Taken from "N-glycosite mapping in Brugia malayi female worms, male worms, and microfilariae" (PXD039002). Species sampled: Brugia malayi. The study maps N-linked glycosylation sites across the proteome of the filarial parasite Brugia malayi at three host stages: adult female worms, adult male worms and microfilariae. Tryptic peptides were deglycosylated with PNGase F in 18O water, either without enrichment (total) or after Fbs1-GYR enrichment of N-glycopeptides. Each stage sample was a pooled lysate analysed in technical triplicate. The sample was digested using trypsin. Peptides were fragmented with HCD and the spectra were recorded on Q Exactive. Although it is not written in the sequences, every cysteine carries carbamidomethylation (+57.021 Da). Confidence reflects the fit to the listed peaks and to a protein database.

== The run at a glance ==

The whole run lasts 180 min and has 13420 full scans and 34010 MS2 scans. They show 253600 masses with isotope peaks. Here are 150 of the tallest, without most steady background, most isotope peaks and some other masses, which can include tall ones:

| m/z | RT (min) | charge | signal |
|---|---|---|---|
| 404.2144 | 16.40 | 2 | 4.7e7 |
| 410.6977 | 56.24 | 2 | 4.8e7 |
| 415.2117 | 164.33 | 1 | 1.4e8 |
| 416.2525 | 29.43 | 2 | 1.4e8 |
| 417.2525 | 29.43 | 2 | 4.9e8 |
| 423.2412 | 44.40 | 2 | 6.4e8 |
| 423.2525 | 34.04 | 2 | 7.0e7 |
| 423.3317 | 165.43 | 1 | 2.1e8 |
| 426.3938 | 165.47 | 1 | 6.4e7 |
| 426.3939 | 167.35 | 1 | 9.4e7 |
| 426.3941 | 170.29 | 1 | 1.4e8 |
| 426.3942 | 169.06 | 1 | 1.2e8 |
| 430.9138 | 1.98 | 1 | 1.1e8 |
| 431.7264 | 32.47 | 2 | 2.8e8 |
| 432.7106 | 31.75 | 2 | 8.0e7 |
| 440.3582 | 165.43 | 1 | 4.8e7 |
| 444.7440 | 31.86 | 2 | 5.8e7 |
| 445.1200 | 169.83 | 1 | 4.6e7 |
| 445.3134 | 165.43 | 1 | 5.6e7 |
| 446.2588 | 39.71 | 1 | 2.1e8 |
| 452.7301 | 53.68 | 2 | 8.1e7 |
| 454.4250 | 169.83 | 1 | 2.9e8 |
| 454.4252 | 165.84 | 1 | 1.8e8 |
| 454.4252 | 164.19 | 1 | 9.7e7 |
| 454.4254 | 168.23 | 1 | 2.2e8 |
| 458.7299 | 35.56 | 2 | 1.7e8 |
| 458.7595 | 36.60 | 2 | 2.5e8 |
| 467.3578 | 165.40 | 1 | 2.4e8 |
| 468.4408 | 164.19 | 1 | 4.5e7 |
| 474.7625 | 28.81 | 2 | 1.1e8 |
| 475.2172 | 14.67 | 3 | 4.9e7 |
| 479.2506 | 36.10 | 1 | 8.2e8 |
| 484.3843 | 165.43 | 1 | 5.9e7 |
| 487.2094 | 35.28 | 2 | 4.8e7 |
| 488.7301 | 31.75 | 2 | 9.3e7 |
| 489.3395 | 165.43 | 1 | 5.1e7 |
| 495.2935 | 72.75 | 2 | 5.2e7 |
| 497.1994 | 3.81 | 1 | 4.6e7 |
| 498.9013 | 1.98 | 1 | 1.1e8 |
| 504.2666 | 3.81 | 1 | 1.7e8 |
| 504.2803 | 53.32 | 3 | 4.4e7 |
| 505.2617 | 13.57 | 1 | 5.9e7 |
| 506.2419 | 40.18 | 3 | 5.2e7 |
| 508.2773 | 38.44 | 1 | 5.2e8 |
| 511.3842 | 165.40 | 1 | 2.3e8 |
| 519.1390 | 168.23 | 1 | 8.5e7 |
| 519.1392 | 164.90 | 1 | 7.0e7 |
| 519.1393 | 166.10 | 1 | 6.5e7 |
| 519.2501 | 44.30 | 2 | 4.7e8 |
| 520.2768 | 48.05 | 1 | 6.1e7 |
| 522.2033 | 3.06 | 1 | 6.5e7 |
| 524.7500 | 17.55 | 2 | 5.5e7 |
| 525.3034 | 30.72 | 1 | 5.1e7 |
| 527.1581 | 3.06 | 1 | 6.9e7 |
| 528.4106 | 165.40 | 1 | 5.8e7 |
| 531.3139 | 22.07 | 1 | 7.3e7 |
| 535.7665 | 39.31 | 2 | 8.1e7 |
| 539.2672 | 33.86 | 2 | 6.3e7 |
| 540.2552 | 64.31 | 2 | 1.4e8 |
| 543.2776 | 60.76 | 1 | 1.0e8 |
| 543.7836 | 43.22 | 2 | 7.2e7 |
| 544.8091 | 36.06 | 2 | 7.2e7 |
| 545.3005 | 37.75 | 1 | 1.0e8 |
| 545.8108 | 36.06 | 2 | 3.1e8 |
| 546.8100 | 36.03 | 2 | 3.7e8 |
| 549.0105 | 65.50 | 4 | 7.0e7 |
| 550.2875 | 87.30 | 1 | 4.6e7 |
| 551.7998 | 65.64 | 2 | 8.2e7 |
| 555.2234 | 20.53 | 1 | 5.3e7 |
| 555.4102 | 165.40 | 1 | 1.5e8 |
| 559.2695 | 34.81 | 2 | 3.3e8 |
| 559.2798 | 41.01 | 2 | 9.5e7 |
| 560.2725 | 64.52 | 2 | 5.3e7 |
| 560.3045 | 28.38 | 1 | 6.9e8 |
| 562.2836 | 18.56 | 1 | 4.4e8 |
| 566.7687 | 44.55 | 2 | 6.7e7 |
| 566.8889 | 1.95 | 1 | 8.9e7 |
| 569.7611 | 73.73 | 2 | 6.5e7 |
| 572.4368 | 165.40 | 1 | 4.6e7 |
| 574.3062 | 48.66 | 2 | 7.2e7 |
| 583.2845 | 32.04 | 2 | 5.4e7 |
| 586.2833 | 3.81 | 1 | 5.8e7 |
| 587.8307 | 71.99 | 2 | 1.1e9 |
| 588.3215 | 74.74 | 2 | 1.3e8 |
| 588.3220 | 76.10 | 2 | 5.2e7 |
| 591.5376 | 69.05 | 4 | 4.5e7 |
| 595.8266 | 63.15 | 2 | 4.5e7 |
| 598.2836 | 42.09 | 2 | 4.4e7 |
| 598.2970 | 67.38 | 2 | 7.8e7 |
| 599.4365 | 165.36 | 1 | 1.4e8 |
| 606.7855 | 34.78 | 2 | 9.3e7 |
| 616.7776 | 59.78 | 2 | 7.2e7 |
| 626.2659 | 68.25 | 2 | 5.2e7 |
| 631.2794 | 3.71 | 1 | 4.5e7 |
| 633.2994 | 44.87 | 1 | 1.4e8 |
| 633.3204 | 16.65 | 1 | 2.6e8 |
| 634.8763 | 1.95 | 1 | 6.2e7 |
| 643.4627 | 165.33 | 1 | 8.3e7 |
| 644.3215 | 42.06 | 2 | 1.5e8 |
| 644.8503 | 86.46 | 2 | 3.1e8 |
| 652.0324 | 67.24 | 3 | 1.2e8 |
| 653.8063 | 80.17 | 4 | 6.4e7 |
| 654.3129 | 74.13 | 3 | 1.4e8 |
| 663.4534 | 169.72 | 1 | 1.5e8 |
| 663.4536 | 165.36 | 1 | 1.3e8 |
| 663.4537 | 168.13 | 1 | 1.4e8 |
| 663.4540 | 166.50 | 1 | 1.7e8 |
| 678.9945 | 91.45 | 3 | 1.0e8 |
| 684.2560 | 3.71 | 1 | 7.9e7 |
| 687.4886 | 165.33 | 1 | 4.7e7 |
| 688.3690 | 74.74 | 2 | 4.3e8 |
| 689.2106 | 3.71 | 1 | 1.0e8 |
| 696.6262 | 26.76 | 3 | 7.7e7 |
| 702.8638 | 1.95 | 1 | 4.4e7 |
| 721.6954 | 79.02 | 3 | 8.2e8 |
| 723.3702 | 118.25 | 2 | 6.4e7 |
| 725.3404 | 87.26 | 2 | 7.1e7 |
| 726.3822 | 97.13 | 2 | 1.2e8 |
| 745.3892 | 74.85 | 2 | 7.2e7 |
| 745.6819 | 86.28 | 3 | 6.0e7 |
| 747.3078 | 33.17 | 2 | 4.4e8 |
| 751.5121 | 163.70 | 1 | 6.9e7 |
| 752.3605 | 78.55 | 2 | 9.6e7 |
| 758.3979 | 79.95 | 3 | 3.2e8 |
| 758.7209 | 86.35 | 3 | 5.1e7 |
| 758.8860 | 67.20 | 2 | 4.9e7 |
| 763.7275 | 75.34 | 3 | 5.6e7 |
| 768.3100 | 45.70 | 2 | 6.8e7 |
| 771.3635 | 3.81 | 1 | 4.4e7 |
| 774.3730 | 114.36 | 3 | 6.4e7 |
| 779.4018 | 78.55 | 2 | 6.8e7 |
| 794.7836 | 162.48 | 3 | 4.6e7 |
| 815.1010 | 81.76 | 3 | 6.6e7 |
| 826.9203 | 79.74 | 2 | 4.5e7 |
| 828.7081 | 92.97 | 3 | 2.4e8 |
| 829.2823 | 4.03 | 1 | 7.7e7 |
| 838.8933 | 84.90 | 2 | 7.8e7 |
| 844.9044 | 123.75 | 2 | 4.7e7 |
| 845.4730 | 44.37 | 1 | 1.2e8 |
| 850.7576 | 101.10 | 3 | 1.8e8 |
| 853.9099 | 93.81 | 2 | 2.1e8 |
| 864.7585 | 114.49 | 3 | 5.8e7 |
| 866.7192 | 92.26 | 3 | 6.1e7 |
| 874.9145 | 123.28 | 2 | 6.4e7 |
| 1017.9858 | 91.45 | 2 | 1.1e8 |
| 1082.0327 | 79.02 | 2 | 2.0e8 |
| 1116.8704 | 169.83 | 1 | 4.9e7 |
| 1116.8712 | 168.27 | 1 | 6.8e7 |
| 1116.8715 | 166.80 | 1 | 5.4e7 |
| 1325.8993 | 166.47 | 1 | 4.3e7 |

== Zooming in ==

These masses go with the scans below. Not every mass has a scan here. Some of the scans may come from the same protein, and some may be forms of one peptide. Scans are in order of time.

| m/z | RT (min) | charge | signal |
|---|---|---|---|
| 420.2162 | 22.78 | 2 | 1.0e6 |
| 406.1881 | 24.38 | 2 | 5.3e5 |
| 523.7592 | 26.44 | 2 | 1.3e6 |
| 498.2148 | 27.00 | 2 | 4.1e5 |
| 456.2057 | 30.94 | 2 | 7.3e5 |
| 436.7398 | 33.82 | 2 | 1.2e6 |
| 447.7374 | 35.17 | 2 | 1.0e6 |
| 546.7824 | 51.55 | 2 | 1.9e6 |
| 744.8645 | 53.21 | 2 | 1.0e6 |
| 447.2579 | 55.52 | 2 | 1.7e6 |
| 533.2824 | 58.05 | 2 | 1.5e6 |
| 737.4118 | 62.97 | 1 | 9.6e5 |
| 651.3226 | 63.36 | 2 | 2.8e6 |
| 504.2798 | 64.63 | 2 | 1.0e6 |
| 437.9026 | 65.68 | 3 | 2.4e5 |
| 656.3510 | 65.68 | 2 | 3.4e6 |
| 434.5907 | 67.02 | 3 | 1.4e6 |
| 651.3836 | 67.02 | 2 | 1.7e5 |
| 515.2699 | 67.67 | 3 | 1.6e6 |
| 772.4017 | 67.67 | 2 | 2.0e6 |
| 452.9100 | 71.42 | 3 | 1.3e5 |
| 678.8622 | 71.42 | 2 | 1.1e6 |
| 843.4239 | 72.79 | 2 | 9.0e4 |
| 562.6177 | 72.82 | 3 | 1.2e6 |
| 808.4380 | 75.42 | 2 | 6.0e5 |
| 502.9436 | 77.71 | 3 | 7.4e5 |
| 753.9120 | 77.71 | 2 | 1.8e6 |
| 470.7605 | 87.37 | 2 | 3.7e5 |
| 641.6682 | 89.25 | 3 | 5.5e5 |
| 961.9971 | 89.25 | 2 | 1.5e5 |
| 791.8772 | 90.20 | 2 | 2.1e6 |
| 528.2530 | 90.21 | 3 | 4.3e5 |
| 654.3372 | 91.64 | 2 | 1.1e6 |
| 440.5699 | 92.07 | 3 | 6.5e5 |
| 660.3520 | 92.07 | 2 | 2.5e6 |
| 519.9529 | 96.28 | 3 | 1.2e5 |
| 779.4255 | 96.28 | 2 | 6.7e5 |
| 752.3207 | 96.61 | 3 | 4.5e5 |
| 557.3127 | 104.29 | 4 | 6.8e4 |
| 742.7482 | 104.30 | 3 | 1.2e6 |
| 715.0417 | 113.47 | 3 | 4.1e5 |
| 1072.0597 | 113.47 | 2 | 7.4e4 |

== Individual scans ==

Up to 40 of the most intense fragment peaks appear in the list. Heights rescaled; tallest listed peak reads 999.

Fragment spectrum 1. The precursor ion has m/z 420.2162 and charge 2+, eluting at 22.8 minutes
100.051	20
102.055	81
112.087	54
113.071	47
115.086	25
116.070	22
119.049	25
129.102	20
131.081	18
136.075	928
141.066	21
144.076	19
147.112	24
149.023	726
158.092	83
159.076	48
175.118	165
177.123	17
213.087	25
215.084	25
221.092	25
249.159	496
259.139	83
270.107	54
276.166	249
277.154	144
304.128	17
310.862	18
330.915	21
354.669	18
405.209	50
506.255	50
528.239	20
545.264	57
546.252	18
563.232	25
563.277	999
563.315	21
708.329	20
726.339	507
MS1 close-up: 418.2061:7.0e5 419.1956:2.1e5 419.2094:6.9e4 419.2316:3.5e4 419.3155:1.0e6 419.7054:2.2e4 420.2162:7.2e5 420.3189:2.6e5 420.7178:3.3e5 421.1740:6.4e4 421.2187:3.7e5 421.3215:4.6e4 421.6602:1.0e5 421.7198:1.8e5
Peak annotations: y1 175.12; y2 276.17; y3 405.21; y4 506.26; y5 563.28; y6 726.34; b2 277.15; y1-NH3 158.09; y5-H2O 545.26; y6-H2O 708.33; y6-H2O++ 354.67; b5-H2O 546.25; a2 249.16; GT-CO internal 131.08; GT-H2O internal 141.07; GT internal 159.08; YG internal 221.09; Imm-E 102.06; Imm-R-NH3 112.09; Imm-Y 136.08
Likeliest peptide: IYGTETR, probability 99%
Protein: 60S ribosomal protein L4, putative (bma-rpl-4, A0A0J9XN73)

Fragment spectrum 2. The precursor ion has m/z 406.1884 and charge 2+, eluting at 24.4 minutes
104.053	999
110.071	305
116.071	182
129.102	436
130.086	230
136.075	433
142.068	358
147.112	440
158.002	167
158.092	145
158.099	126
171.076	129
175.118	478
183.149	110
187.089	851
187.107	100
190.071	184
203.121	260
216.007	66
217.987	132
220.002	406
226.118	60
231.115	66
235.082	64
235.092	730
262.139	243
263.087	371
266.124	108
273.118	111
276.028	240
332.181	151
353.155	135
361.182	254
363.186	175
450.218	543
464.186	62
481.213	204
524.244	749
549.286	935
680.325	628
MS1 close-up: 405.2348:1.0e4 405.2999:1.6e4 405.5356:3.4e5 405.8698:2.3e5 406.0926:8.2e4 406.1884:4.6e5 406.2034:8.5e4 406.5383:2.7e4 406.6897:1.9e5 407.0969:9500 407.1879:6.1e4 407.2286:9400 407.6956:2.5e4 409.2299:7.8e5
Peak annotations: y1 147.11; y2 262.14; y3 363.19; y4 450.22; y5 549.29; y6 680.33; b2 263.09; y1-H2O 129.10; y1-NH3 130.09; a2 235.09; VS internal 187.11; MV-CO internal 203.12; MV internal 231.12; Imm-M 104.05
Likeliest peptide: MMVSTDK, probability 99%
Protein: ADP/ATP translocase (Bm5459, A0A0I9N461)

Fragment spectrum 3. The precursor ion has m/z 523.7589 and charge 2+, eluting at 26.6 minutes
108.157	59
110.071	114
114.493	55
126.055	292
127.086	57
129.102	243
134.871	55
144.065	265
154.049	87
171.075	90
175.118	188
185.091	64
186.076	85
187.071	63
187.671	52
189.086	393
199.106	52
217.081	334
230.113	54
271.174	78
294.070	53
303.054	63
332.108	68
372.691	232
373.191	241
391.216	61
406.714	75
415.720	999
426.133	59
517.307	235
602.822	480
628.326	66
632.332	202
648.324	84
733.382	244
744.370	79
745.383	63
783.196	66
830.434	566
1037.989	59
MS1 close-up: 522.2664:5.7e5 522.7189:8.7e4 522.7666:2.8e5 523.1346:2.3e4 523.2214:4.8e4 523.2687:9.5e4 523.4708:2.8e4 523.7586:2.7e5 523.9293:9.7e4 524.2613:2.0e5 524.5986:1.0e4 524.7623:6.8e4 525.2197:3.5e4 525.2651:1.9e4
Peak annotations: y1 175.12; y4 517.31; y5 632.33; y6 733.38; y7 830.43; y7++ 415.72; b2 217.08; y2-NH3 271.17; y7-H2O++ 406.71; a2 189.09; PT internal 199.11; TQ internal 230.11
Likeliest peptide: SEPTDTQIR, probability 99%
Protein: 60S ribosomal protein L4, putative (bma-rpl-4, A0A0J9XN73)

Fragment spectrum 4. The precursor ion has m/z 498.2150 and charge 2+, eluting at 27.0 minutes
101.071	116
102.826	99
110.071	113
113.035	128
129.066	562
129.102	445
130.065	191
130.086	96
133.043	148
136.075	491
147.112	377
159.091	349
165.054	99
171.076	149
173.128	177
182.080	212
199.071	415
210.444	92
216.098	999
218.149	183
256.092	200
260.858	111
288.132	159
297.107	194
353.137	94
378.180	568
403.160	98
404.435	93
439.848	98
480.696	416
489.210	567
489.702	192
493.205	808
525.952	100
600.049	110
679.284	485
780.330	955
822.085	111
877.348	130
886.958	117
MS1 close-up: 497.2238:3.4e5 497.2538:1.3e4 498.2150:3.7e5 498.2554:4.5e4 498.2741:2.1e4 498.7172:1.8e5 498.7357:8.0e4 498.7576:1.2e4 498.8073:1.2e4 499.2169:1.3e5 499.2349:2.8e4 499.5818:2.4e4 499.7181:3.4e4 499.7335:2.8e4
Peak annotations: y1 147.11; y2 218.15; y3 378.18; y4 493.21; y5 679.28; y6 780.33; b2 216.10; y1-H2O 129.10; y1-NH3 130.09; y7-NH3 877.35; b2-NH3 199.07; precursor-H2O++ 489.21; precursor-NH3++ 489.70; TW internal 288.13; TWD internal 403.16; Imm-C(cam) 133.04; Imm-W 159.09
Likeliest peptide: TNTWDCAK, probability 99%
Protein: ADP/ATP translocase (Bm5459, A0A0I9N461)

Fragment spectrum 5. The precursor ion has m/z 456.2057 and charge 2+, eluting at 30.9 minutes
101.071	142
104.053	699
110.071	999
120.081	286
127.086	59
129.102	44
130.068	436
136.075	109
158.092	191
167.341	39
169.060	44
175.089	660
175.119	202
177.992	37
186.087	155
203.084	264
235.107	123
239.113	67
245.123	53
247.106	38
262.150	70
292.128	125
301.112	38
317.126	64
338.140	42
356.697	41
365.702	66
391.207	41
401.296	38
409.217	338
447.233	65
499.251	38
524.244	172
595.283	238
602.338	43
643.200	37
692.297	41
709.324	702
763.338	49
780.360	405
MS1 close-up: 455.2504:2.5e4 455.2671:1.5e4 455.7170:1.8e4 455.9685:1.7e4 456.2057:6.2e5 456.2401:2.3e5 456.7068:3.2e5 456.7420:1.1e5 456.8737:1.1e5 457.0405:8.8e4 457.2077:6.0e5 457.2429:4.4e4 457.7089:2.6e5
Peak annotations: y1 175.12; y2 262.15; y3 409.22; y4 524.24; y5 595.28; y6 709.32; y7 780.36; b2 203.08; b3 317.13; y1-NH3 158.09; y2-NH3 245.12; y3-H2O 391.21; y6-NH3 692.30; y7-NH3 763.34; a2 175.09; AN internal 186.09; FS internal 235.11; NAD internal 301.11; Imm-M 104.05; Imm-F 120.08
Likeliest peptide: MANADFSR, probability 99%
Protein: 60S ribosomal protein L4, putative (bma-rpl-4, A0A0J9XN73)

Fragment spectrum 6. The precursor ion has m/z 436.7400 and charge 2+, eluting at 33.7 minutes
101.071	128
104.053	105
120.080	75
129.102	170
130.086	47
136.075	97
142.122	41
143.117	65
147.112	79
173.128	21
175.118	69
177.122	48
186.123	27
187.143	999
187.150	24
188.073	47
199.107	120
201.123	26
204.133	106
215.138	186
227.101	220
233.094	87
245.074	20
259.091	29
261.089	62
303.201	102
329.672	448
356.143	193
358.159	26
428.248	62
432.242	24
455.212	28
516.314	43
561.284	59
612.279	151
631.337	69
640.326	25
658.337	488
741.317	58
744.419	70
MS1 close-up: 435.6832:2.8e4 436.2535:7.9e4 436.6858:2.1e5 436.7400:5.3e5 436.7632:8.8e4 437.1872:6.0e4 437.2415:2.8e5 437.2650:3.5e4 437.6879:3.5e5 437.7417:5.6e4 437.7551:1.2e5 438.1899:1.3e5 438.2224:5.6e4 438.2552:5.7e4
Peak annotations: y1 147.11; y2 204.13; y3 303.20; y4 432.24; y5 561.28; y6 658.34; y6++ 329.67; b2 215.14; y1-H2O 129.10; y1-NH3 130.09; y2-H2O 186.12; y6-H2O 640.33; a2 187.14; PE-CO internal 199.11; PE internal 227.10; EE internal 259.09; PEE internal 356.14; EEV internal 358.16; PEEV internal 455.21
Likeliest peptide: TLPEEVGK, probability 99%
Protein: hexokinase (Bm7152, A0A1I9G0N7)

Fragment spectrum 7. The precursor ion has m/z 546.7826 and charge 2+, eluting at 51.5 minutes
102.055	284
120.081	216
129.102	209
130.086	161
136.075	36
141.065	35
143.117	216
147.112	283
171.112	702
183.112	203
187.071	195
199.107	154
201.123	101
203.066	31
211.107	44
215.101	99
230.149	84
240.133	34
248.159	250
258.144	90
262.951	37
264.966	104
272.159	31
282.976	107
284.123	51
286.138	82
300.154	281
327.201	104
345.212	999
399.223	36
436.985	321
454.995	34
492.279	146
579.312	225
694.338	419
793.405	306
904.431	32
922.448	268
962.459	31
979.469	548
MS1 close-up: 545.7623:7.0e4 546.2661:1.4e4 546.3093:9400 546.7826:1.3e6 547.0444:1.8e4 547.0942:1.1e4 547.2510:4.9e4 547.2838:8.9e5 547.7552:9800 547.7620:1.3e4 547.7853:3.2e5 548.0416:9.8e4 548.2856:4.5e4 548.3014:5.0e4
Peak annotations: y1 147.11; y2 248.16; y3 345.21; y4 492.28; y5 579.31; y6 694.34; y7 793.41; y8 922.45; y9 979.47; b2 171.11; b3 300.15; b4 399.22; y1-H2O 129.10; y1-NH3 130.09; y2-H2O 230.15; y3-H2O 327.20; y8-H2O 904.43; a2 143.12; a3 272.16; GE internal 187.07; PT internal 199.11; DS internal 203.07; VD internal 215.10; GEV internal 286.14; Imm-E 102.06; Imm-F 120.08
Likeliest peptide: LGEVDSFPTK, probability 99%
Protein: hexokinase (Bm7152, A0A1I9G0N7)

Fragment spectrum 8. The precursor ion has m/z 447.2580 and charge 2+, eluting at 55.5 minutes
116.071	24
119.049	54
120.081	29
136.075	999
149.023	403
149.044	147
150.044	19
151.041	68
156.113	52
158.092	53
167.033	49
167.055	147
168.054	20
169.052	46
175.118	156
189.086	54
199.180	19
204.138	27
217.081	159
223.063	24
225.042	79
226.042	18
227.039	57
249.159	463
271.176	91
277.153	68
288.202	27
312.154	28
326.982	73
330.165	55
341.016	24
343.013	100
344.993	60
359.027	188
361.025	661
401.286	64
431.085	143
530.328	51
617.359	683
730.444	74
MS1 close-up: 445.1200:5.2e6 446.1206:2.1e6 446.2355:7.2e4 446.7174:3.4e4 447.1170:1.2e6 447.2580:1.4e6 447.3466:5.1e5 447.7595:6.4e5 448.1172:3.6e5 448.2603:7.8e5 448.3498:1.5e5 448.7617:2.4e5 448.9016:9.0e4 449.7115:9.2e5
Peak annotations: y1 175.12; y2 288.20; y3 401.29; y4 530.33; y5 617.36; y6 730.44; b2 277.15; y1-NH3 158.09; y2-NH3 271.18; a2 249.16; SE-CO internal 189.09; SE internal 217.08; ISE-H2O internal 312.15; ISE internal 330.17; Imm-Y 136.08
Likeliest peptide: YISEILR, probability 99%
Protein: hexokinase (Bm7152, A0A1I9G0N7)

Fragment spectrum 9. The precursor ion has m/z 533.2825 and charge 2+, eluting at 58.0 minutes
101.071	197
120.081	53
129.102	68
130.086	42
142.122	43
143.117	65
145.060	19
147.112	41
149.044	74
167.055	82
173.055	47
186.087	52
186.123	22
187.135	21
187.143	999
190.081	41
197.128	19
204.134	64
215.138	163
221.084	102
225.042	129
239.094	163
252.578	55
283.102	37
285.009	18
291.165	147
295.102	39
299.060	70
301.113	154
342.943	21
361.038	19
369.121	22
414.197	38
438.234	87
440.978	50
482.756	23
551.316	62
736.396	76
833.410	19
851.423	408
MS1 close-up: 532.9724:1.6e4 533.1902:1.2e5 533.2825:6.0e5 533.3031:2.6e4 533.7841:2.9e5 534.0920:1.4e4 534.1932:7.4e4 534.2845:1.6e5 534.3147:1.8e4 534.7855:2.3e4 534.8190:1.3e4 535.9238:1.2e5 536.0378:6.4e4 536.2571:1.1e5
Peak annotations: y1 147.11; y2 204.13; y3 291.17; y4 438.23; y5 551.32; y7 736.40; y8 851.42; y9++ 482.76; b2 215.14; y1-H2O 129.10; y1-NH3 130.09; y2-H2O 186.12; y8-H2O 833.41; b2-H2O 197.13; a2 187.14; SG internal 145.06; DG internal 173.06; GQ internal 186.09; DGQ internal 301.11; LDGQ internal 414.20; Imm-Q 101.07; Imm-F 120.08
Likeliest peptide: TLDGQLFSGK, probability 99%
Protein: hexokinase (Bm7152, A0A1I9G0N7)

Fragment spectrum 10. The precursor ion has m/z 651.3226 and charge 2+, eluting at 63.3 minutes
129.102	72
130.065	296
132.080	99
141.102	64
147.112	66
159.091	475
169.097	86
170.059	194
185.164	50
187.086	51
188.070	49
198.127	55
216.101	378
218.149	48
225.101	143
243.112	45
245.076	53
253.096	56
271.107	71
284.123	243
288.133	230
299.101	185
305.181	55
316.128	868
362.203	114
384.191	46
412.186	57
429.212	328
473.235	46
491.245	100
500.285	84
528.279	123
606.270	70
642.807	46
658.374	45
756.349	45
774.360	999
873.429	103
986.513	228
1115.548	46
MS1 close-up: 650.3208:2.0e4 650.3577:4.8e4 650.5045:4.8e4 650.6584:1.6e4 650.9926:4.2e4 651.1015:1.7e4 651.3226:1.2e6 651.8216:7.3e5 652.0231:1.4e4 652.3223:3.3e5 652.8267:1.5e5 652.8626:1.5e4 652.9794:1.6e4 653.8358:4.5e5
Peak annotations: y1 147.11; y2 218.15; y3 305.18; y4 362.20; y5 491.25; y6 606.27; y8 774.36; y9 873.43; y10 986.51; y11 1115.55; b2 316.13; b3 429.21; b4 528.28; y1-H2O 129.10; y5-H2O 473.24; y8-H2O 756.35; a2 288.13; a4 500.29; precursor-NH3++ 642.81; PA-CO internal 141.10; PA internal 169.10; DE internal 245.08; PAD internal 284.12; Imm-W 159.09
Likeliest peptide: WELVPADEGSAK, probability 99%
Protein: hexokinase (Bm7152, A0A1I9G0N7)

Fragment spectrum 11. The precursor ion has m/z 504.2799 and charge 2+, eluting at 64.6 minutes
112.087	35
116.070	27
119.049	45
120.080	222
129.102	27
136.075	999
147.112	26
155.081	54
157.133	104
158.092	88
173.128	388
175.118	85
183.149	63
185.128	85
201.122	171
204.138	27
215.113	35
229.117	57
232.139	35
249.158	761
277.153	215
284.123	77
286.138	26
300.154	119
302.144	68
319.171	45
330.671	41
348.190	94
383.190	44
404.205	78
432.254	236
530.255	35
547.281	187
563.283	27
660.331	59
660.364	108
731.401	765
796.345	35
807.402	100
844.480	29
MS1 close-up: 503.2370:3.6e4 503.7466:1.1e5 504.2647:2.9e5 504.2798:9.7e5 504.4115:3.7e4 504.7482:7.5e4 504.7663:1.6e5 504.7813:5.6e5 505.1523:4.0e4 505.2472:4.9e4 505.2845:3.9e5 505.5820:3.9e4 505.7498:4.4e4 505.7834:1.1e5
Peak annotations: y1 175.12; y2 232.14; y3 319.17; y4 432.25; y5 547.28; y6 660.36; y7 731.40; y8 844.48; b2 277.15; b3 348.19; y1-NH3 158.09; y2-NH3 215.11; y3-NH3 302.14; y5-NH3 530.26; a2 249.16; IA-CO internal 157.13; LS-CO internal 173.13; IA internal 185.13; LS internal 201.12; ID internal 229.12; AID internal 300.15; Imm-R-NH3 112.09; Imm-Y 136.08
Likeliest peptide: YIAIDLSGR, probability 99%
Protein: hexokinase (Bm7152, A0A1I9G0N7)

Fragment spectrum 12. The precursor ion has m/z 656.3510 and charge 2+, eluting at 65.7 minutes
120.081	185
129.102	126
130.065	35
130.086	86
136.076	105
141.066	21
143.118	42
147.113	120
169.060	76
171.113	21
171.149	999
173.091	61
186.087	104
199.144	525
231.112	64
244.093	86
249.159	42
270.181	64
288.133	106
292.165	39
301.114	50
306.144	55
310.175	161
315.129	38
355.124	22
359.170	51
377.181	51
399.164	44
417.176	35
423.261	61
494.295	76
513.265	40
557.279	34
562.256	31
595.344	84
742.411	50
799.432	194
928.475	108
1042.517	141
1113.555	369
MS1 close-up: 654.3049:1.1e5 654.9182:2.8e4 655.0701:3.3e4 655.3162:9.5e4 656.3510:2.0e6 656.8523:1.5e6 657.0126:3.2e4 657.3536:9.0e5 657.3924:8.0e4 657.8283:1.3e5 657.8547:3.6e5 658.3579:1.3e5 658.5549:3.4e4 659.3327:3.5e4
Peak annotations: y1 147.11; y2 310.18; y3 423.26; y4 494.30; y5 595.34; y6 742.41; y7 799.43; y8 928.48; y9 1042.52; y10 1113.56; y10++ 557.28; b2 199.14; b3 270.18; b5 513.27; y1-H2O 129.10; y1-NH3 130.09; y2-H2O 292.17; a2 171.15; VA-CO internal 143.12; VA internal 171.11; TA internal 173.09; AN internal 186.09; NE internal 244.09; GFT-H2O internal 288.13; NEG internal 301.11; GFT internal 306.14; ANE internal 315.13; GFTA internal 377.18; Imm-F 120.08; Imm-Y 136.08
Likeliest peptide: VVANEGFTALYK, probability 99%
Protein: ADP/ATP translocase (Bm5459, A0A0I9N461)

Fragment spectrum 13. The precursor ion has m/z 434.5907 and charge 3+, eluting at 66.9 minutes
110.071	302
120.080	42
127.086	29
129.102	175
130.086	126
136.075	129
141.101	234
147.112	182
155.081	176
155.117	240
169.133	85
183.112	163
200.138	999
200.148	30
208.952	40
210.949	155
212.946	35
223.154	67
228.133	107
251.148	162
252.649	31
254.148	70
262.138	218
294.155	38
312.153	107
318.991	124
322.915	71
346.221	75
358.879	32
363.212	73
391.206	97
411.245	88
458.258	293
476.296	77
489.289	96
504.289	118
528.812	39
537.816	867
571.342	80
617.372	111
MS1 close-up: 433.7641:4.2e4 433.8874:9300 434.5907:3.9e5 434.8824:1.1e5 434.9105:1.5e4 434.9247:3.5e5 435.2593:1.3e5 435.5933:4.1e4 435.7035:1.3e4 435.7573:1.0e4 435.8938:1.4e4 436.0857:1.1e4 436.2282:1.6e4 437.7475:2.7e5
Peak annotations: y1 147.11; y2 262.14; y4 458.26; y5 571.34; y7++ 411.25; y9++ 489.29; y10++ 537.82; y10+++ 358.88; b2 228.13; y1-H2O 129.10; y1-NH3 130.09; y10-H2O++ 528.81; a2 200.14; PG-CO internal 127.09; PG internal 155.08; HL-CO internal 223.15; HL internal 251.15; PGV internal 254.15; GVH internal 294.16; PVD internal 312.15; PGVH internal 391.21; PGVHL internal 504.29; PGVHLL internal 617.37; Imm-H 110.07
Likeliest peptide: NIPGVHLLPVDK, probability 99%
Protein: 60S ribosomal protein L4, putative (bma-rpl-4, A0A0J9XN73)

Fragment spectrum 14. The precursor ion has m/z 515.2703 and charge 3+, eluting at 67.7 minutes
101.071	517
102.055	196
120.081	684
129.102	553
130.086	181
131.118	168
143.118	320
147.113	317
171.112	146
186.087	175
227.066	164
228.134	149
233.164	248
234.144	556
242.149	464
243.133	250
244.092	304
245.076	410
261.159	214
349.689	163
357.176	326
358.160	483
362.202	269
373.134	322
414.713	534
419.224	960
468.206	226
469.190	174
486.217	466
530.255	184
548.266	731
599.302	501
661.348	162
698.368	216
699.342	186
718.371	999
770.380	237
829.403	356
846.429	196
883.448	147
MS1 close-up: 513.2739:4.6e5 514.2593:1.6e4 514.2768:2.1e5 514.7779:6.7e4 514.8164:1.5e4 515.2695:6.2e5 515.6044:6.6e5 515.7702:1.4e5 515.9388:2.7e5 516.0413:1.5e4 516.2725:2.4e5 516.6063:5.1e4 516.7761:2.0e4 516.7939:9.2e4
Peak annotations: y1 147.11; y2 234.14; y4 362.20; y5 419.22; y6 548.27; y7 661.35; y8 718.37; y9 846.43; b2 242.15; b3 357.18; b4 486.22; b5 599.30; b6 698.37; b8 883.45; y1-H2O 129.10; y1-NH3 130.09; y6-H2O 530.26; y9-NH3 829.40; y9-H2O++ 414.71; b4-H2O 468.21; b4-NH3 469.19; GL-CO internal 143.12; GL internal 171.11; QG internal 186.09; DE-H2O internal 227.07; VQ internal 228.13; EL internal 243.13; QD internal 244.09; DE internal 245.08; DEL internal 358.16; QDE internal 373.13; Imm-Q 101.07; Imm-E 102.06
Likeliest peptide: IQDELVQGLEGGASK, probability 99%
Protein: hexokinase (Bm7152, A0A1I9G0N7)

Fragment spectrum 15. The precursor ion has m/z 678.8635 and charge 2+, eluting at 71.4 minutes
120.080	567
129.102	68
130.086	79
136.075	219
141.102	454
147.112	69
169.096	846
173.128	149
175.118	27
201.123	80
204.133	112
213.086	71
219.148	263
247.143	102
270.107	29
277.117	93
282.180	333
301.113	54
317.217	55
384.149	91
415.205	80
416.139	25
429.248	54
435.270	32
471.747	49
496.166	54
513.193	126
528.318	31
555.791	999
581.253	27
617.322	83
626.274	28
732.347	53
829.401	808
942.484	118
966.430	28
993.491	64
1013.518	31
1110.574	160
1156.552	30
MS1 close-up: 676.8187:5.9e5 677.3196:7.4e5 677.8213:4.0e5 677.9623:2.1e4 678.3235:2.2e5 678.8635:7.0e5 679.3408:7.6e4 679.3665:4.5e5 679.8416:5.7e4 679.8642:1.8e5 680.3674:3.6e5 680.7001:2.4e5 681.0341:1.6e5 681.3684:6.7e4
Peak annotations: y1 147.11; y2 204.13; y3 317.22; y6 617.32; y7 732.35; y8 829.40; y8++ 415.21; y9 942.48; y9++ 471.75; y10 1013.52; y11 1110.57; y11++ 555.79; b2 247.14; b5 528.32; y1-H2O 129.10; y1-NH3 130.09; a2 219.15; PA-CO internal 141.10; PA internal 169.10; PD internal 213.09; PDG internal 270.11; PAL internal 282.18; GNE internal 301.11; PDGN internal 384.15; DGNE internal 416.14; PDGNE internal 513.19; PDGNEI internal 626.27; Imm-F 120.08
Likeliest peptide: FVPALPDGNEIGK, probability 99%
Protein: hexokinase (Bm7152, A0A1I9G0N7)

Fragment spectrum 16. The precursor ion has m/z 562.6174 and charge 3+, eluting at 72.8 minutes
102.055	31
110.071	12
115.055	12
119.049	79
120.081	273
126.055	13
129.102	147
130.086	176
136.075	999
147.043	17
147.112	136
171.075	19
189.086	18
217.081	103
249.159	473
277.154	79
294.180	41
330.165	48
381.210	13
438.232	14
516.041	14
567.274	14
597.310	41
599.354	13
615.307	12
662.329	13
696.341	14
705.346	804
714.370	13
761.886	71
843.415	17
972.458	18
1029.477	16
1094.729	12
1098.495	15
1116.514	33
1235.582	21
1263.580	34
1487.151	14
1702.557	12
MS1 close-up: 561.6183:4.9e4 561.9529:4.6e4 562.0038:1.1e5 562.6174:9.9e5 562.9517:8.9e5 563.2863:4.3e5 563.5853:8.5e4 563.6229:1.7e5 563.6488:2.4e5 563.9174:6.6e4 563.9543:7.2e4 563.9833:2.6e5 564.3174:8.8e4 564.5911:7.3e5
Peak annotations: y1 147.11; y2 294.18; y3 381.21; y4 438.23; y5 567.27; y10++ 597.31; y12++ 705.35; y13++ 761.89; b2 277.15; y1-H2O 129.10; y1-NH3 130.09; y12-H2O++ 696.34; a2 249.16; precursor++ 843.42; SE-CO internal 189.09; SE internal 217.08; ISE internal 330.17; Imm-E 102.06; Imm-F 120.08; Imm-Y 136.08
Likeliest peptide: YISEILRDEEGSFK, probability 99%
Protein: hexokinase (Bm7152, A0A1I9G0N7)

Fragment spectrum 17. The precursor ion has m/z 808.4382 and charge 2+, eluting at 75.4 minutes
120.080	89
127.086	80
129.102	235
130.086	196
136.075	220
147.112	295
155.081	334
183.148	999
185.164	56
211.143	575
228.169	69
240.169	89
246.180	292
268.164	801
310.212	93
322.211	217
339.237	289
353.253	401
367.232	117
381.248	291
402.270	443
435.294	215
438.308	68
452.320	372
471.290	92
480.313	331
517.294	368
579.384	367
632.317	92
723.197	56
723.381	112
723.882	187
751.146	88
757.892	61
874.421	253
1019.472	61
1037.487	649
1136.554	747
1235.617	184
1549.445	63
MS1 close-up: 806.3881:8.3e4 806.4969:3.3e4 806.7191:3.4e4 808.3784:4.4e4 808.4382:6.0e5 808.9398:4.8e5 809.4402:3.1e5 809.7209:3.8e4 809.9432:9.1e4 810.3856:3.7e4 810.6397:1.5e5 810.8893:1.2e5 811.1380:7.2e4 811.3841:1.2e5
Peak annotations: y1 147.11; y2 246.18; y4 402.27; y5 517.29; y6 632.32; y8 874.42; y9 1037.49; y10 1136.55; y11 1235.62; y13++ 723.38; b3 268.16; b4 381.25; b5 480.31; b6 579.38; y1-H2O 129.10; y1-NH3 130.09; y2-H2O 228.17; y9-H2O 1019.47; a3 240.17; a4 353.25; a5 452.32; GP-CO internal 127.09; GP internal 155.08; PL-CO internal 183.15; PL internal 211.14; PLV internal 310.21; GPLV internal 367.23; Imm-Y 136.08; y13++ 13C 723.88
Likeliest peptide: LGPLVVYNQDN[Deamidated]GVVK, probability 99%
Protein: 60S ribosomal protein L4, putative (bma-rpl-4, A0A0J9XN73)

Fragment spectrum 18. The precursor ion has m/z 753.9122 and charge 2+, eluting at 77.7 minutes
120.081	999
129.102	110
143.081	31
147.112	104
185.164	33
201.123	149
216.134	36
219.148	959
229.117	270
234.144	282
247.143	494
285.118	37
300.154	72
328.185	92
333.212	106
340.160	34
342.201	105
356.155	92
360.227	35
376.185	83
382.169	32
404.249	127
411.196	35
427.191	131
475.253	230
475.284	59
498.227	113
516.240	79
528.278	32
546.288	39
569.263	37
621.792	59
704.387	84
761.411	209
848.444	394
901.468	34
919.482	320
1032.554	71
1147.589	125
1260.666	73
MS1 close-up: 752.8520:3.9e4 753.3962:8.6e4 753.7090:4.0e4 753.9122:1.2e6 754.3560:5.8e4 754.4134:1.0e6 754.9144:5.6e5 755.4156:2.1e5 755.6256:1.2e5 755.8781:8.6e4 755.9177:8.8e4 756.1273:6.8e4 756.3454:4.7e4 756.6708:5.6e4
Peak annotations: y1 147.11; y2 234.14; y3 333.21; y4 404.25; y5 475.28; y8 704.39; y9 761.41; y10 848.44; y11 919.48; y13 1147.59; y14 1260.67; b2 247.14; b3 360.23; b4 475.25; y1-H2O 129.10; y2-H2O 216.13; y11-H2O 901.47; a2 219.15; AA internal 143.08; ID-CO internal 201.12; ID internal 229.12; DLA internal 300.15; VID internal 328.19; IDL internal 342.20; Imm-F 120.08
Likeliest peptide: FVIDLASGGTAAAVSK, probability 99%
Protein: ADP/ATP translocase (Bm5459, A0A0I9N461)

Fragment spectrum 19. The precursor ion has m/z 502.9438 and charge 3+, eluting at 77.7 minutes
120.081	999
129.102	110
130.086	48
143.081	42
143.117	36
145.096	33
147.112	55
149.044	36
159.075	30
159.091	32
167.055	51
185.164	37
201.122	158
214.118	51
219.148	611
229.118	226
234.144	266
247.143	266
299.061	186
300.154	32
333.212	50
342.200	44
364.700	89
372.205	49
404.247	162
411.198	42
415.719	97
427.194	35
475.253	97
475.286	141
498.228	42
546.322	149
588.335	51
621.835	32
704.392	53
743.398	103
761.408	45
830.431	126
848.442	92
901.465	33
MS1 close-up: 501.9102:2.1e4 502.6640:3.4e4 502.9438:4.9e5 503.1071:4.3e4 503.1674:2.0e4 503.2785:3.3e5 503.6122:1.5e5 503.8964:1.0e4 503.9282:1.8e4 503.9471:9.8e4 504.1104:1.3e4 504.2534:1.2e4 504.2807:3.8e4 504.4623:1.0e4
The same neutral mass as scan 18, at another charge and at about the same time. Recurring here: that scan's y1, y2, y3, y4, y5, y8, y9 and y10.
Peak annotations: y1 147.11; y2 234.14; y3 333.21; y4 404.25; y5 475.29; y6 546.32; y8 704.39; y9 761.41; y10 848.44; b2 247.14; b4 475.25; b5 588.34; y1-H2O 129.10; y1-NH3 130.09; y9-H2O 743.40; y9-H2O++ 372.21; y10-H2O 830.43; y10-H2O++ 415.72; y11-H2O 901.47; y14-H2O++ 621.84; a2 219.15; AA internal 143.08; AS internal 159.08; ID-CO internal 201.12; AAA internal 214.12; ID internal 229.12; DLA internal 300.15; IDL internal 342.20; Imm-F 120.08
Likeliest peptide: FVIDLASGGTAAAVSK, probability 99%
Protein: ADP/ATP translocase (Bm5459, A0A0I9N461)

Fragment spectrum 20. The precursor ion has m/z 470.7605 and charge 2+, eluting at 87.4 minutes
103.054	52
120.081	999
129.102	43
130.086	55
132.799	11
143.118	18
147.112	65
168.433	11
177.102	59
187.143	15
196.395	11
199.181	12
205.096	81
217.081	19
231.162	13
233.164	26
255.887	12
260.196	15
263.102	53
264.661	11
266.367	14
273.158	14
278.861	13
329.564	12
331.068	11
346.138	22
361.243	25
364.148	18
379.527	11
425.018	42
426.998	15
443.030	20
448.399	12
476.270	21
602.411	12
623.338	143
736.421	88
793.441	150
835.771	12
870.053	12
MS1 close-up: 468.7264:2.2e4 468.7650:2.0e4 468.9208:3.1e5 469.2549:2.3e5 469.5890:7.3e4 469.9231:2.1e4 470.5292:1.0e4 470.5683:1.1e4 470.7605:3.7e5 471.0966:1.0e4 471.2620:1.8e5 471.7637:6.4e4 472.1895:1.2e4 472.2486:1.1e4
Peak annotations: y1 147.11; y2 260.20; y3 361.24; y4 476.27; y5 623.34; y6 736.42; y7 793.44; b2 205.10; y1-H2O 129.10; y1-NH3 130.09; a2 177.10; DT internal 217.08; FD internal 263.10; FDT-H2O internal 346.14; FDT internal 364.15; Imm-F 120.08
Likeliest peptide: FGLFDTIK, probability 99%
Protein: ADP/ATP translocase (Bm5459, A0A0I9N461)

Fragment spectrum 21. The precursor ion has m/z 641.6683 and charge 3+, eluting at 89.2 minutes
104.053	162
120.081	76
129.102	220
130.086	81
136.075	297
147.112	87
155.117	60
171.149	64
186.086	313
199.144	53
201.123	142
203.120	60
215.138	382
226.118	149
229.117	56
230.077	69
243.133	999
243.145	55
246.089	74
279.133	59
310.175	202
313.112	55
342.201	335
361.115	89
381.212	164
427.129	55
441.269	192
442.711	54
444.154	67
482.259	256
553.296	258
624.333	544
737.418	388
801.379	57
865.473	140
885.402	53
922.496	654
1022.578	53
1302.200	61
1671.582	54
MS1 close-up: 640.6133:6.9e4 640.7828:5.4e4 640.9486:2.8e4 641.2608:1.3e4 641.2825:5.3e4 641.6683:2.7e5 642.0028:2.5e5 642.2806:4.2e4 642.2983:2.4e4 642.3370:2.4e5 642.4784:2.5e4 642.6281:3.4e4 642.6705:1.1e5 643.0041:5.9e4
Peak annotations: y1 147.11; y2 310.18; y3 381.21; y4 482.26; y5 553.30; y6 624.33; y7 737.42; y8 865.47; y9 922.50; b2 243.13; b3 342.20; b4 441.27; b7 801.38; y1-H2O 129.10; y1-NH3 130.09; b8-NH3 885.40; a2 215.14; VV-CO internal 171.15; GQ internal 186.09; VV internal 199.14; TV internal 201.12; EV internal 229.12; ND internal 230.08; MN internal 246.09; MND internal 361.12; Imm-M 104.05; Imm-Y 136.08
Likeliest peptide: IEVVMNDTVGQLAATAYK, probability 99%
Protein: hexokinase (Bm7152, A0A1I9G0N7)

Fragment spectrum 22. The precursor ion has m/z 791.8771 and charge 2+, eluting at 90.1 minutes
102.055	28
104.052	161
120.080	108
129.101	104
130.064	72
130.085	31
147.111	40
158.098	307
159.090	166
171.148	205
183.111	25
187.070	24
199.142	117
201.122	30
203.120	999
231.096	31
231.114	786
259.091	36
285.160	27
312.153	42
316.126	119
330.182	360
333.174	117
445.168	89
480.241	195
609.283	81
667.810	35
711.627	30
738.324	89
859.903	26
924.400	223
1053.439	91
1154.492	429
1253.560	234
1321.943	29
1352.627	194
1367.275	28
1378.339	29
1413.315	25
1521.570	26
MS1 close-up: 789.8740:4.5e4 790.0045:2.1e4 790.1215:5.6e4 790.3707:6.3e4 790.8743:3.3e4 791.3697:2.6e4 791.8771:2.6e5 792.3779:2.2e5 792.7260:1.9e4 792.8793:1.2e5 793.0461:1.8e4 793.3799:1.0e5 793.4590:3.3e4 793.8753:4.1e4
Peak annotations: y1 147.11; y3 333.17; y4 480.24; y5 609.28; y6 738.32; y7 924.40; y8 1053.44; y9 1154.49; y10 1253.56; y11 1352.63; b2 231.11; b3 330.18; y1-H2O 129.10; y1-NH3 130.09; y11-H2O++ 667.81; a2 203.12; VV-CO internal 171.15; VT-H2O internal 183.11; GE internal 187.07; VV internal 199.14; VT internal 201.12; TE internal 231.10; EE internal 259.09; EW internal 316.13; EWE internal 445.17; Imm-E 102.06; Imm-M 104.05; Imm-F 120.08; Imm-W 159.09
Likeliest peptide: MVVVTEWEEFGEK, probability 99%
Protein: hexokinase (Bm7152, A0A1I9G0N7)

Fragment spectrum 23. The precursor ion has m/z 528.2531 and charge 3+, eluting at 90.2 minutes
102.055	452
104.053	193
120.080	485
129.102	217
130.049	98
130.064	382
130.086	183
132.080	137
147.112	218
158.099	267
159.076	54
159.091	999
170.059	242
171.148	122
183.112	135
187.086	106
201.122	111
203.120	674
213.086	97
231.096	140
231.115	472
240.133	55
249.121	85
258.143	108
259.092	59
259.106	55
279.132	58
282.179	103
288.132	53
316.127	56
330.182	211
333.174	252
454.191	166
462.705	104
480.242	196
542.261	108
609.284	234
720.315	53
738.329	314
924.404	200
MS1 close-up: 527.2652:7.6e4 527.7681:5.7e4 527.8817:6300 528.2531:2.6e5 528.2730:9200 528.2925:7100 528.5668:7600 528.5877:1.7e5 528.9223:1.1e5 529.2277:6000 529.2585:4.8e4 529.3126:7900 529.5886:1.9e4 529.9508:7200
Same neutral mass as scan 22, in a different charge state and at about the same time. Shared peaks include scan 22's b2, b3, y1, y3, y4, y5, y6 and y7.
Peak annotations: y1 147.11; y3 333.17; y4 480.24; y5 609.28; y6 738.33; y7 924.40; y7++ 462.71; b2 231.12; b3 330.18; y1-H2O 129.10; y1-NH3 130.09; y2-H2O 258.14; y6-H2O 720.32; y7-NH3++ 454.19; a2 203.12; VT-H2O internal 183.11; VT internal 201.12; TE-H2O internal 213.09; TE internal 231.10; EE internal 259.09; EW-CO internal 288.13; EW internal 316.13; Imm-E 102.06; Imm-M 104.05; Imm-F 120.08; Imm-W 159.09
Likeliest peptide: MVVVTEWEEFGEK, probability 99%
Protein: hexokinase (Bm7152, A0A1I9G0N7)

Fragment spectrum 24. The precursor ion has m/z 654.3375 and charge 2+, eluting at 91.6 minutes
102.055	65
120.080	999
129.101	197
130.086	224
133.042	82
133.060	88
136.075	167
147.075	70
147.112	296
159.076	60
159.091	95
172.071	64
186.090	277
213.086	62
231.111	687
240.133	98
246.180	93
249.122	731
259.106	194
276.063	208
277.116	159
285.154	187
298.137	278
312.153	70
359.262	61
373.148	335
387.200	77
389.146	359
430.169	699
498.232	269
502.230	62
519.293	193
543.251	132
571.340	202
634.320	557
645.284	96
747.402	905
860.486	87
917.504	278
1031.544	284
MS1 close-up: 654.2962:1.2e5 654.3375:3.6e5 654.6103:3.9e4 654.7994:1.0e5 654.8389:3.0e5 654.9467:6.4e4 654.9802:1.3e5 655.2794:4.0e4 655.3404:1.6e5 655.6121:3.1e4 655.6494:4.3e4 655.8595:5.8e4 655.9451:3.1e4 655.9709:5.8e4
Peak annotations: y1 147.11; y2 246.18; y3 359.26; y4 519.29; y5 634.32; y6 747.40; y7 860.49; y8 917.50; y9 1031.54; b2 277.12; y1-H2O 129.10; y1-NH3 130.09; b2-H2O 259.11; b3-H2O 373.15; b4-H2O 430.17; b5-H2O 543.25; a1 102.06; a2 249.12; NG internal 172.07; DC internal 276.06; NGL internal 285.15; IDC internal 389.15; LIDC internal 502.23; Imm-F 120.08; Imm-C(cam) 133.04
Likeliest peptide: EFNGLIDCLVK, probability 99%
Protein: ADP/ATP translocase (Bm5459, A0A0I9N461)

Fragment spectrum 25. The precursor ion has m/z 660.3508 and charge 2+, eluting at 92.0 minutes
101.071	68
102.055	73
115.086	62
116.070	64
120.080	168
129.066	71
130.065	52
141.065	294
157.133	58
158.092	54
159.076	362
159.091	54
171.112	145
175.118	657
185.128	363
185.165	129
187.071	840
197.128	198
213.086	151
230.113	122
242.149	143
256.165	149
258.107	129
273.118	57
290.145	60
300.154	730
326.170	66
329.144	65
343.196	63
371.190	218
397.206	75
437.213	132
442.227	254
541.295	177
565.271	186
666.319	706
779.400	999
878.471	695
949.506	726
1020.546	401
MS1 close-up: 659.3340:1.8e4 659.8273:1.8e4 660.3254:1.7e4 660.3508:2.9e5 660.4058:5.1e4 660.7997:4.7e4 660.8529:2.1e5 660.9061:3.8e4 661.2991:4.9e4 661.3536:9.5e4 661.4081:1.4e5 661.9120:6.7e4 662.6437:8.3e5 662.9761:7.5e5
Peak annotations: y1 175.12; y2 290.15; y3 437.21; y4 565.27; y5 666.32; y6 779.40; y7 878.47; y8 949.51; y9 1020.55; b2 187.07; b3 300.15; b4 371.19; b5 442.23; b6 541.30; y1-NH3 158.09; y2-NH3 273.12; a2 159.08; a4 343.20; LA-CO internal 157.13; AV internal 171.11; LA internal 185.13; TQ internal 230.11; AAV internal 242.15; LAA internal 256.17; Imm-Q 101.07; Imm-E 102.06; Imm-F 120.08
Likeliest peptide: GELAAVLTQFDR, probability 99%
Protein: hexokinase (Bm7152, A0A1I9G0N7)

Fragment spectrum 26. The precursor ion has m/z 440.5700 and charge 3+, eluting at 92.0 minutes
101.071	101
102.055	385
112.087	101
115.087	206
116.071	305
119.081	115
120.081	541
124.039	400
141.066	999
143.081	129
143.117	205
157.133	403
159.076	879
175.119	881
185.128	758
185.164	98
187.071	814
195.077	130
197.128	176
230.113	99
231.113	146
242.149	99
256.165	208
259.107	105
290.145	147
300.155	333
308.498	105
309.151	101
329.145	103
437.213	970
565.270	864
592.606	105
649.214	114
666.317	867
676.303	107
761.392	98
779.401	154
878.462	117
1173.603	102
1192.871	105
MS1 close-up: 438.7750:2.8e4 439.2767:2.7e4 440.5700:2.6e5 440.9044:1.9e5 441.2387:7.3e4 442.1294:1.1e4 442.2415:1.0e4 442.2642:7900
Same neutral mass as scan 25, in a different charge state and at about the same time. The peaks in common include that scan's b3, y1, y2, y3, y4, y5, y6 and y7.
Peak annotations: y1 175.12; y2 290.15; y3 437.21; y4 565.27; y5 666.32; y6 779.40; y7 878.46; b2 187.07; b3 300.16; y6-H2O 761.39; a2 159.08; AA-CO internal 115.09; AA internal 143.08; LA-CO internal 157.13; LA internal 185.13; TQ internal 230.11; AAV internal 242.15; LAA internal 256.17; Imm-Q 101.07; Imm-E 102.06; Imm-R-NH3 112.09; Imm-F 120.08
Likeliest peptide: GELAAVLTQFDR, probability 99%
Protein: hexokinase (Bm7152, A0A1I9G0N7)

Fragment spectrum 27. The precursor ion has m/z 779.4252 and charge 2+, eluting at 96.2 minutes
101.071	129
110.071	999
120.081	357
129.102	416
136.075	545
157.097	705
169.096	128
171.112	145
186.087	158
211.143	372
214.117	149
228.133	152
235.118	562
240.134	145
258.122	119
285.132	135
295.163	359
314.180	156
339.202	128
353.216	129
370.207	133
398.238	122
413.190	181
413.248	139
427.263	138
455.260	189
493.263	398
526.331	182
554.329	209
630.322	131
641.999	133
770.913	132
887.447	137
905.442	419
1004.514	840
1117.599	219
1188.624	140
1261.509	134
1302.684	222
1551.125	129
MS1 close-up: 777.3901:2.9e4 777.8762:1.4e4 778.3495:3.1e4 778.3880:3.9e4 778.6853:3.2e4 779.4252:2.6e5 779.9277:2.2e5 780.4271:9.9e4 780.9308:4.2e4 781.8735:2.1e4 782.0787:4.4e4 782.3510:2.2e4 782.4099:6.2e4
Peak annotations: y2 295.16; y4 493.26; y5 630.32; y7 905.44; y8 1004.51; y9 1117.60; y10 1188.62; y12 1302.68; b2 157.10; b5 370.21; b7 554.33; a2 129.10; a7 526.33; precursor-NH3++ 770.91; GGA internal 186.09; GVG internal 214.12; VQ internal 228.13; HP internal 235.12; FH internal 285.13; QFH internal 413.19; Imm-Q 101.07; Imm-H 110.07; Imm-F 120.08; Imm-Y 136.08
Likeliest peptide: VGVGGALVQFHPTYL, probability 99%
Protein: hexokinase (Bm7152, A0A1I9G0N7)

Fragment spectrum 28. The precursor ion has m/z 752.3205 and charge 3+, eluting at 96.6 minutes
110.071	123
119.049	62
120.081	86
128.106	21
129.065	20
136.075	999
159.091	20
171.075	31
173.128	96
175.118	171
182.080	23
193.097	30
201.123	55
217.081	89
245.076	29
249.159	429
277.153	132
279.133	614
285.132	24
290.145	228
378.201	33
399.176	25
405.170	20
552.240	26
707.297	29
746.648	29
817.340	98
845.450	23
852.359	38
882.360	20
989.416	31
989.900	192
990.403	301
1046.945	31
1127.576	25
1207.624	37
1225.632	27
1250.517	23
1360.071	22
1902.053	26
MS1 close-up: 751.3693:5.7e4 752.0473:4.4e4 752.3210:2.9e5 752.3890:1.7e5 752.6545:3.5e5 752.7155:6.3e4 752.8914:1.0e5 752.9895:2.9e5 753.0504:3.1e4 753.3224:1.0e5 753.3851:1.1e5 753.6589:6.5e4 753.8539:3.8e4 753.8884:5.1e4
Peak annotations: y1 175.12; y2 290.15; y3 405.17; y4 552.24; y6 852.36; y7 989.42; y9 1250.52; y10++ 707.30; y12++ 817.34; y15++ 989.90; b2 277.15; b3 378.20; a2 249.16; precursor-NH3+++ 746.65; TD internal 217.08; DE internal 245.08; FH internal 285.13; NFH internal 399.18; Imm-H 110.07; Imm-F 120.08; Imm-Y 136.08; Imm-W 159.09; y15++ 13C 990.40
Likeliest peptide: YLTDEGYYNFHNWFDDR, probability 99%
Protein: Dolichyl-diphosphooligosaccharide--protein glycosyltransferase subunit STT3A (Bm9516, A0A0J9XSG2)

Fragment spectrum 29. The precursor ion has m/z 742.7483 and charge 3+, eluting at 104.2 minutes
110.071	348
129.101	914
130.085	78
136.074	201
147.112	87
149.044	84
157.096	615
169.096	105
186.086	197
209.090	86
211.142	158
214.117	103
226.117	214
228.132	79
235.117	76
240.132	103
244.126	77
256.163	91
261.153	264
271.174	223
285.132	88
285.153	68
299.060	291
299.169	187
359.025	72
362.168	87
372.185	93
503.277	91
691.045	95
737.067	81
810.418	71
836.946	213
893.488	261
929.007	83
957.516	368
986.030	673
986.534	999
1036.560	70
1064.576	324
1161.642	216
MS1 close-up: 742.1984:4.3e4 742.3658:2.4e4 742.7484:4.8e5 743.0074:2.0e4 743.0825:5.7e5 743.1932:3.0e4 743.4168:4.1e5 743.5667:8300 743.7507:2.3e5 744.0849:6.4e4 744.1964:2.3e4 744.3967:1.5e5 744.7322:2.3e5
Peak annotations: y1 147.11; y2 261.15; y4 503.28; y10 1161.64; y14++ 836.95; y15++ 893.49; y16++ 929.01; y17++ 957.52; y18++ 986.03; b2 157.10; b3 256.16; y1-NH3 130.09; y2-NH3 244.13; y3-H2O 372.19; a2 129.10; precursor-NH3+++ 737.07; GGA internal 186.09; GVG internal 214.12; VQ internal 228.13; HP internal 235.12; FH internal 285.13; VGGA internal 285.15; GGAL internal 299.17; PTY internal 362.17; Imm-H 110.07; Imm-Y 136.07; y18++ 13C 986.53
Likeliest peptide: VGVGGALVQFHPTYLALLENK, probability 99%
Protein: hexokinase (Bm7152, A0A1I9G0N7)

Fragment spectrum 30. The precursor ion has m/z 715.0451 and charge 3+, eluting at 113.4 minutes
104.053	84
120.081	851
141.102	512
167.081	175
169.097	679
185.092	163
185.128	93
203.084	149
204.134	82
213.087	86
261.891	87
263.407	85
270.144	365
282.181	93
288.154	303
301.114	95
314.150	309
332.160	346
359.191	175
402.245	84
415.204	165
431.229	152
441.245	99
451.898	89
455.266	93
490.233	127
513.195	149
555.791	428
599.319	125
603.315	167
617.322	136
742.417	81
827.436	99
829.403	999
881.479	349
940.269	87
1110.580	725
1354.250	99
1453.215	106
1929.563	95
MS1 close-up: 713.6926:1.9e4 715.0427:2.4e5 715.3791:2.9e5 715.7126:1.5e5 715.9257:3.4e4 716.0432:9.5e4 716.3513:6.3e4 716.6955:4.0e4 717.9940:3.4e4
Relative to scan 15, the neutral mass is about 786.40 Da heavier. Recurring here: scan 15's y2, y6, y8, y8++, y11 and y11++.
Peak annotations: y2 204.13; y6 617.32; y8 829.40; y8++ 415.20; y11 1110.58; y11++ 555.79; y16++ 827.44; b3 288.15; b4 359.19; b5 490.23; b6 603.32; y6-H2O 599.32; b3-H2O 270.14; PA-CO internal 141.10; PS-H2O internal 167.08; PA internal 169.10; PS internal 185.09; IA internal 185.13; AM internal 203.08; PD internal 213.09; PAL internal 282.18; GNE internal 301.11; PSF-H2O internal 314.15; PSF internal 332.16; PSFV internal 431.23; PDGNE internal 513.20; Imm-M 104.05; Imm-F 120.08
Likeliest peptide: SSIAMLPSFVPALPDGNEIGK, probability 90%
Protein: hexokinase (Bm7152, A0A1I9G0N7)

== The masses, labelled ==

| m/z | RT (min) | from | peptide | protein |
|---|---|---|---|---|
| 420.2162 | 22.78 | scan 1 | IYGTETR | bma-rpl-4 |
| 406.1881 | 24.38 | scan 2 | MMVSTDK | ADP/ATP translocase (A0A0I9N461) |
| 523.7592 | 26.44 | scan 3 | SEPTDTQIR | bma-rpl-4 |
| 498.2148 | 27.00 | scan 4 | TNTWDCAK | ADP/ATP translocase (A0A0I9N461) |
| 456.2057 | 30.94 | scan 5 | MANADFSR | bma-rpl-4 |
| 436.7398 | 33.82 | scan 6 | TLPEEVGK | hexokinase (A0A1I9G0N7) |
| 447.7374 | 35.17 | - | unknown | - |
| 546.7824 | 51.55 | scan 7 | LGEVDSFPTK | hexokinase (A0A1I9G0N7) |
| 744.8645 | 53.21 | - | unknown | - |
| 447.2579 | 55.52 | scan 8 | YISEILR | hexokinase (A0A1I9G0N7) |
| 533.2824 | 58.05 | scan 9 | TLDGQLFSGK | hexokinase (A0A1I9G0N7) |
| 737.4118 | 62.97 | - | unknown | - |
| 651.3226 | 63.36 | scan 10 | WELVPADEGSAK | hexokinase (A0A1I9G0N7) |
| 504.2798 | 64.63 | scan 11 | YIAIDLSGR | hexokinase (A0A1I9G0N7) |
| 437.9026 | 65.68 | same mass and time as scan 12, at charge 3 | VVANEGFTALYK | ADP/ATP translocase (A0A0I9N461) |
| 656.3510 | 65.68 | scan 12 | VVANEGFTALYK | ADP/ATP translocase (A0A0I9N461) |
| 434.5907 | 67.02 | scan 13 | NIPGVHLLPVDK | bma-rpl-4 |
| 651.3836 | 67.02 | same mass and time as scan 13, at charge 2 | NIPGVHLLPVDK | bma-rpl-4 |
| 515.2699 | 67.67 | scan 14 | IQDELVQGLEGGASK | hexokinase (A0A1I9G0N7) |
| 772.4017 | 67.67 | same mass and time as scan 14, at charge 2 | IQDELVQGLEGGASK | hexokinase (A0A1I9G0N7) |
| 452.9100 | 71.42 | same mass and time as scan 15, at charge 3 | FVPALPDGNEIGK | hexokinase (A0A1I9G0N7) |
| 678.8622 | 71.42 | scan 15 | FVPALPDGNEIGK | hexokinase (A0A1I9G0N7) |
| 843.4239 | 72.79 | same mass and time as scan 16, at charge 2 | YISEILRDEEGSFK | hexokinase (A0A1I9G0N7) |
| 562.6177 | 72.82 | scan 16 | YISEILRDEEGSFK | hexokinase (A0A1I9G0N7) |
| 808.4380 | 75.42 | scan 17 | LGPLVVYNQDN[Deamidated]GVVK | bma-rpl-4 |
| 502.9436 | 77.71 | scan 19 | FVIDLASGGTAAAVSK | ADP/ATP translocase (A0A0I9N461) |
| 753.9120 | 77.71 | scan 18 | FVIDLASGGTAAAVSK | ADP/ATP translocase (A0A0I9N461) |
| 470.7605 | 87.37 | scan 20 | FGLFDTIK | ADP/ATP translocase (A0A0I9N461) |
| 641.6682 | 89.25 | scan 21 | IEVVMNDTVGQLAATAYK | hexokinase (A0A1I9G0N7) |
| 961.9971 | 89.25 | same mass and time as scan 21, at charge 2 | IEVVMNDTVGQLAATAYK | hexokinase (A0A1I9G0N7) |
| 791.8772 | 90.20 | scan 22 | MVVVTEWEEFGEK | hexokinase (A0A1I9G0N7) |
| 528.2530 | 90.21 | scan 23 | MVVVTEWEEFGEK | hexokinase (A0A1I9G0N7) |
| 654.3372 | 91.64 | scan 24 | EFNGLIDCLVK | ADP/ATP translocase (A0A0I9N461) |
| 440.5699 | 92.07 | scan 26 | GELAAVLTQFDR | hexokinase (A0A1I9G0N7) |
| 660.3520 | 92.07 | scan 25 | GELAAVLTQFDR | hexokinase (A0A1I9G0N7) |
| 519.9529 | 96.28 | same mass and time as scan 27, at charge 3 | VGVGGALVQFHPTYL | hexokinase (A0A1I9G0N7) |
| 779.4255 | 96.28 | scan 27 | VGVGGALVQFHPTYL | hexokinase (A0A1I9G0N7) |
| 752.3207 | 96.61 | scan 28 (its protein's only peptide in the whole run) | YLTDEGYYNFHNWFDDR | Dolichyl-diphosphooligosaccharide--protein glycosyltransferase subunit STT3A (A0A0J9XSG2) (rests on one peptide) |
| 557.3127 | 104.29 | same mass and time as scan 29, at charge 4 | VGVGGALVQFHPTYLALLENK | hexokinase (A0A1I9G0N7) |
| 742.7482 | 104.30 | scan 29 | VGVGGALVQFHPTYLALLENK | hexokinase (A0A1I9G0N7) |
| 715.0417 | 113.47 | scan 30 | SSIAMLPSFVPALPDGNEIGK | hexokinase (A0A1I9G0N7) |
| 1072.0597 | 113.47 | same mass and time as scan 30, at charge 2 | SSIAMLPSFVPALPDGNEIGK | hexokinase (A0A1I9G0N7) |

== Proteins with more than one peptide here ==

- Scans 1, 3, 5, 13 and 17: 5 peptides of 60S ribosomal protein L4, putative (bma-rpl-4, A0A0J9XN73). These scans cover residues 23-31, 213-227, 231-242, 271-277 and 292-299 of its 394 residues.
- Scans 2, 4, 12, 18, 19, 20 and 24: 6 peptides of ADP/ATP translocase (Bm5459, A0A0I9N461). These scans cover residues 27-42, 171-181, 210-224, 269-276 and 278-289 of its 315 residues.
- Scans 6, 7, 8, 9, 10, 11, 14, 15, 16, 21, 22, 23, 25, 26, 27, 29 and 30: 15 peptides of hexokinase (Bm7152, A0A1I9G0N7). These scans cover residues 50-57, 76-120, 234-251, 292-316, 351-360, 365-388, 443-463 and 474-485 of its 1181 residues.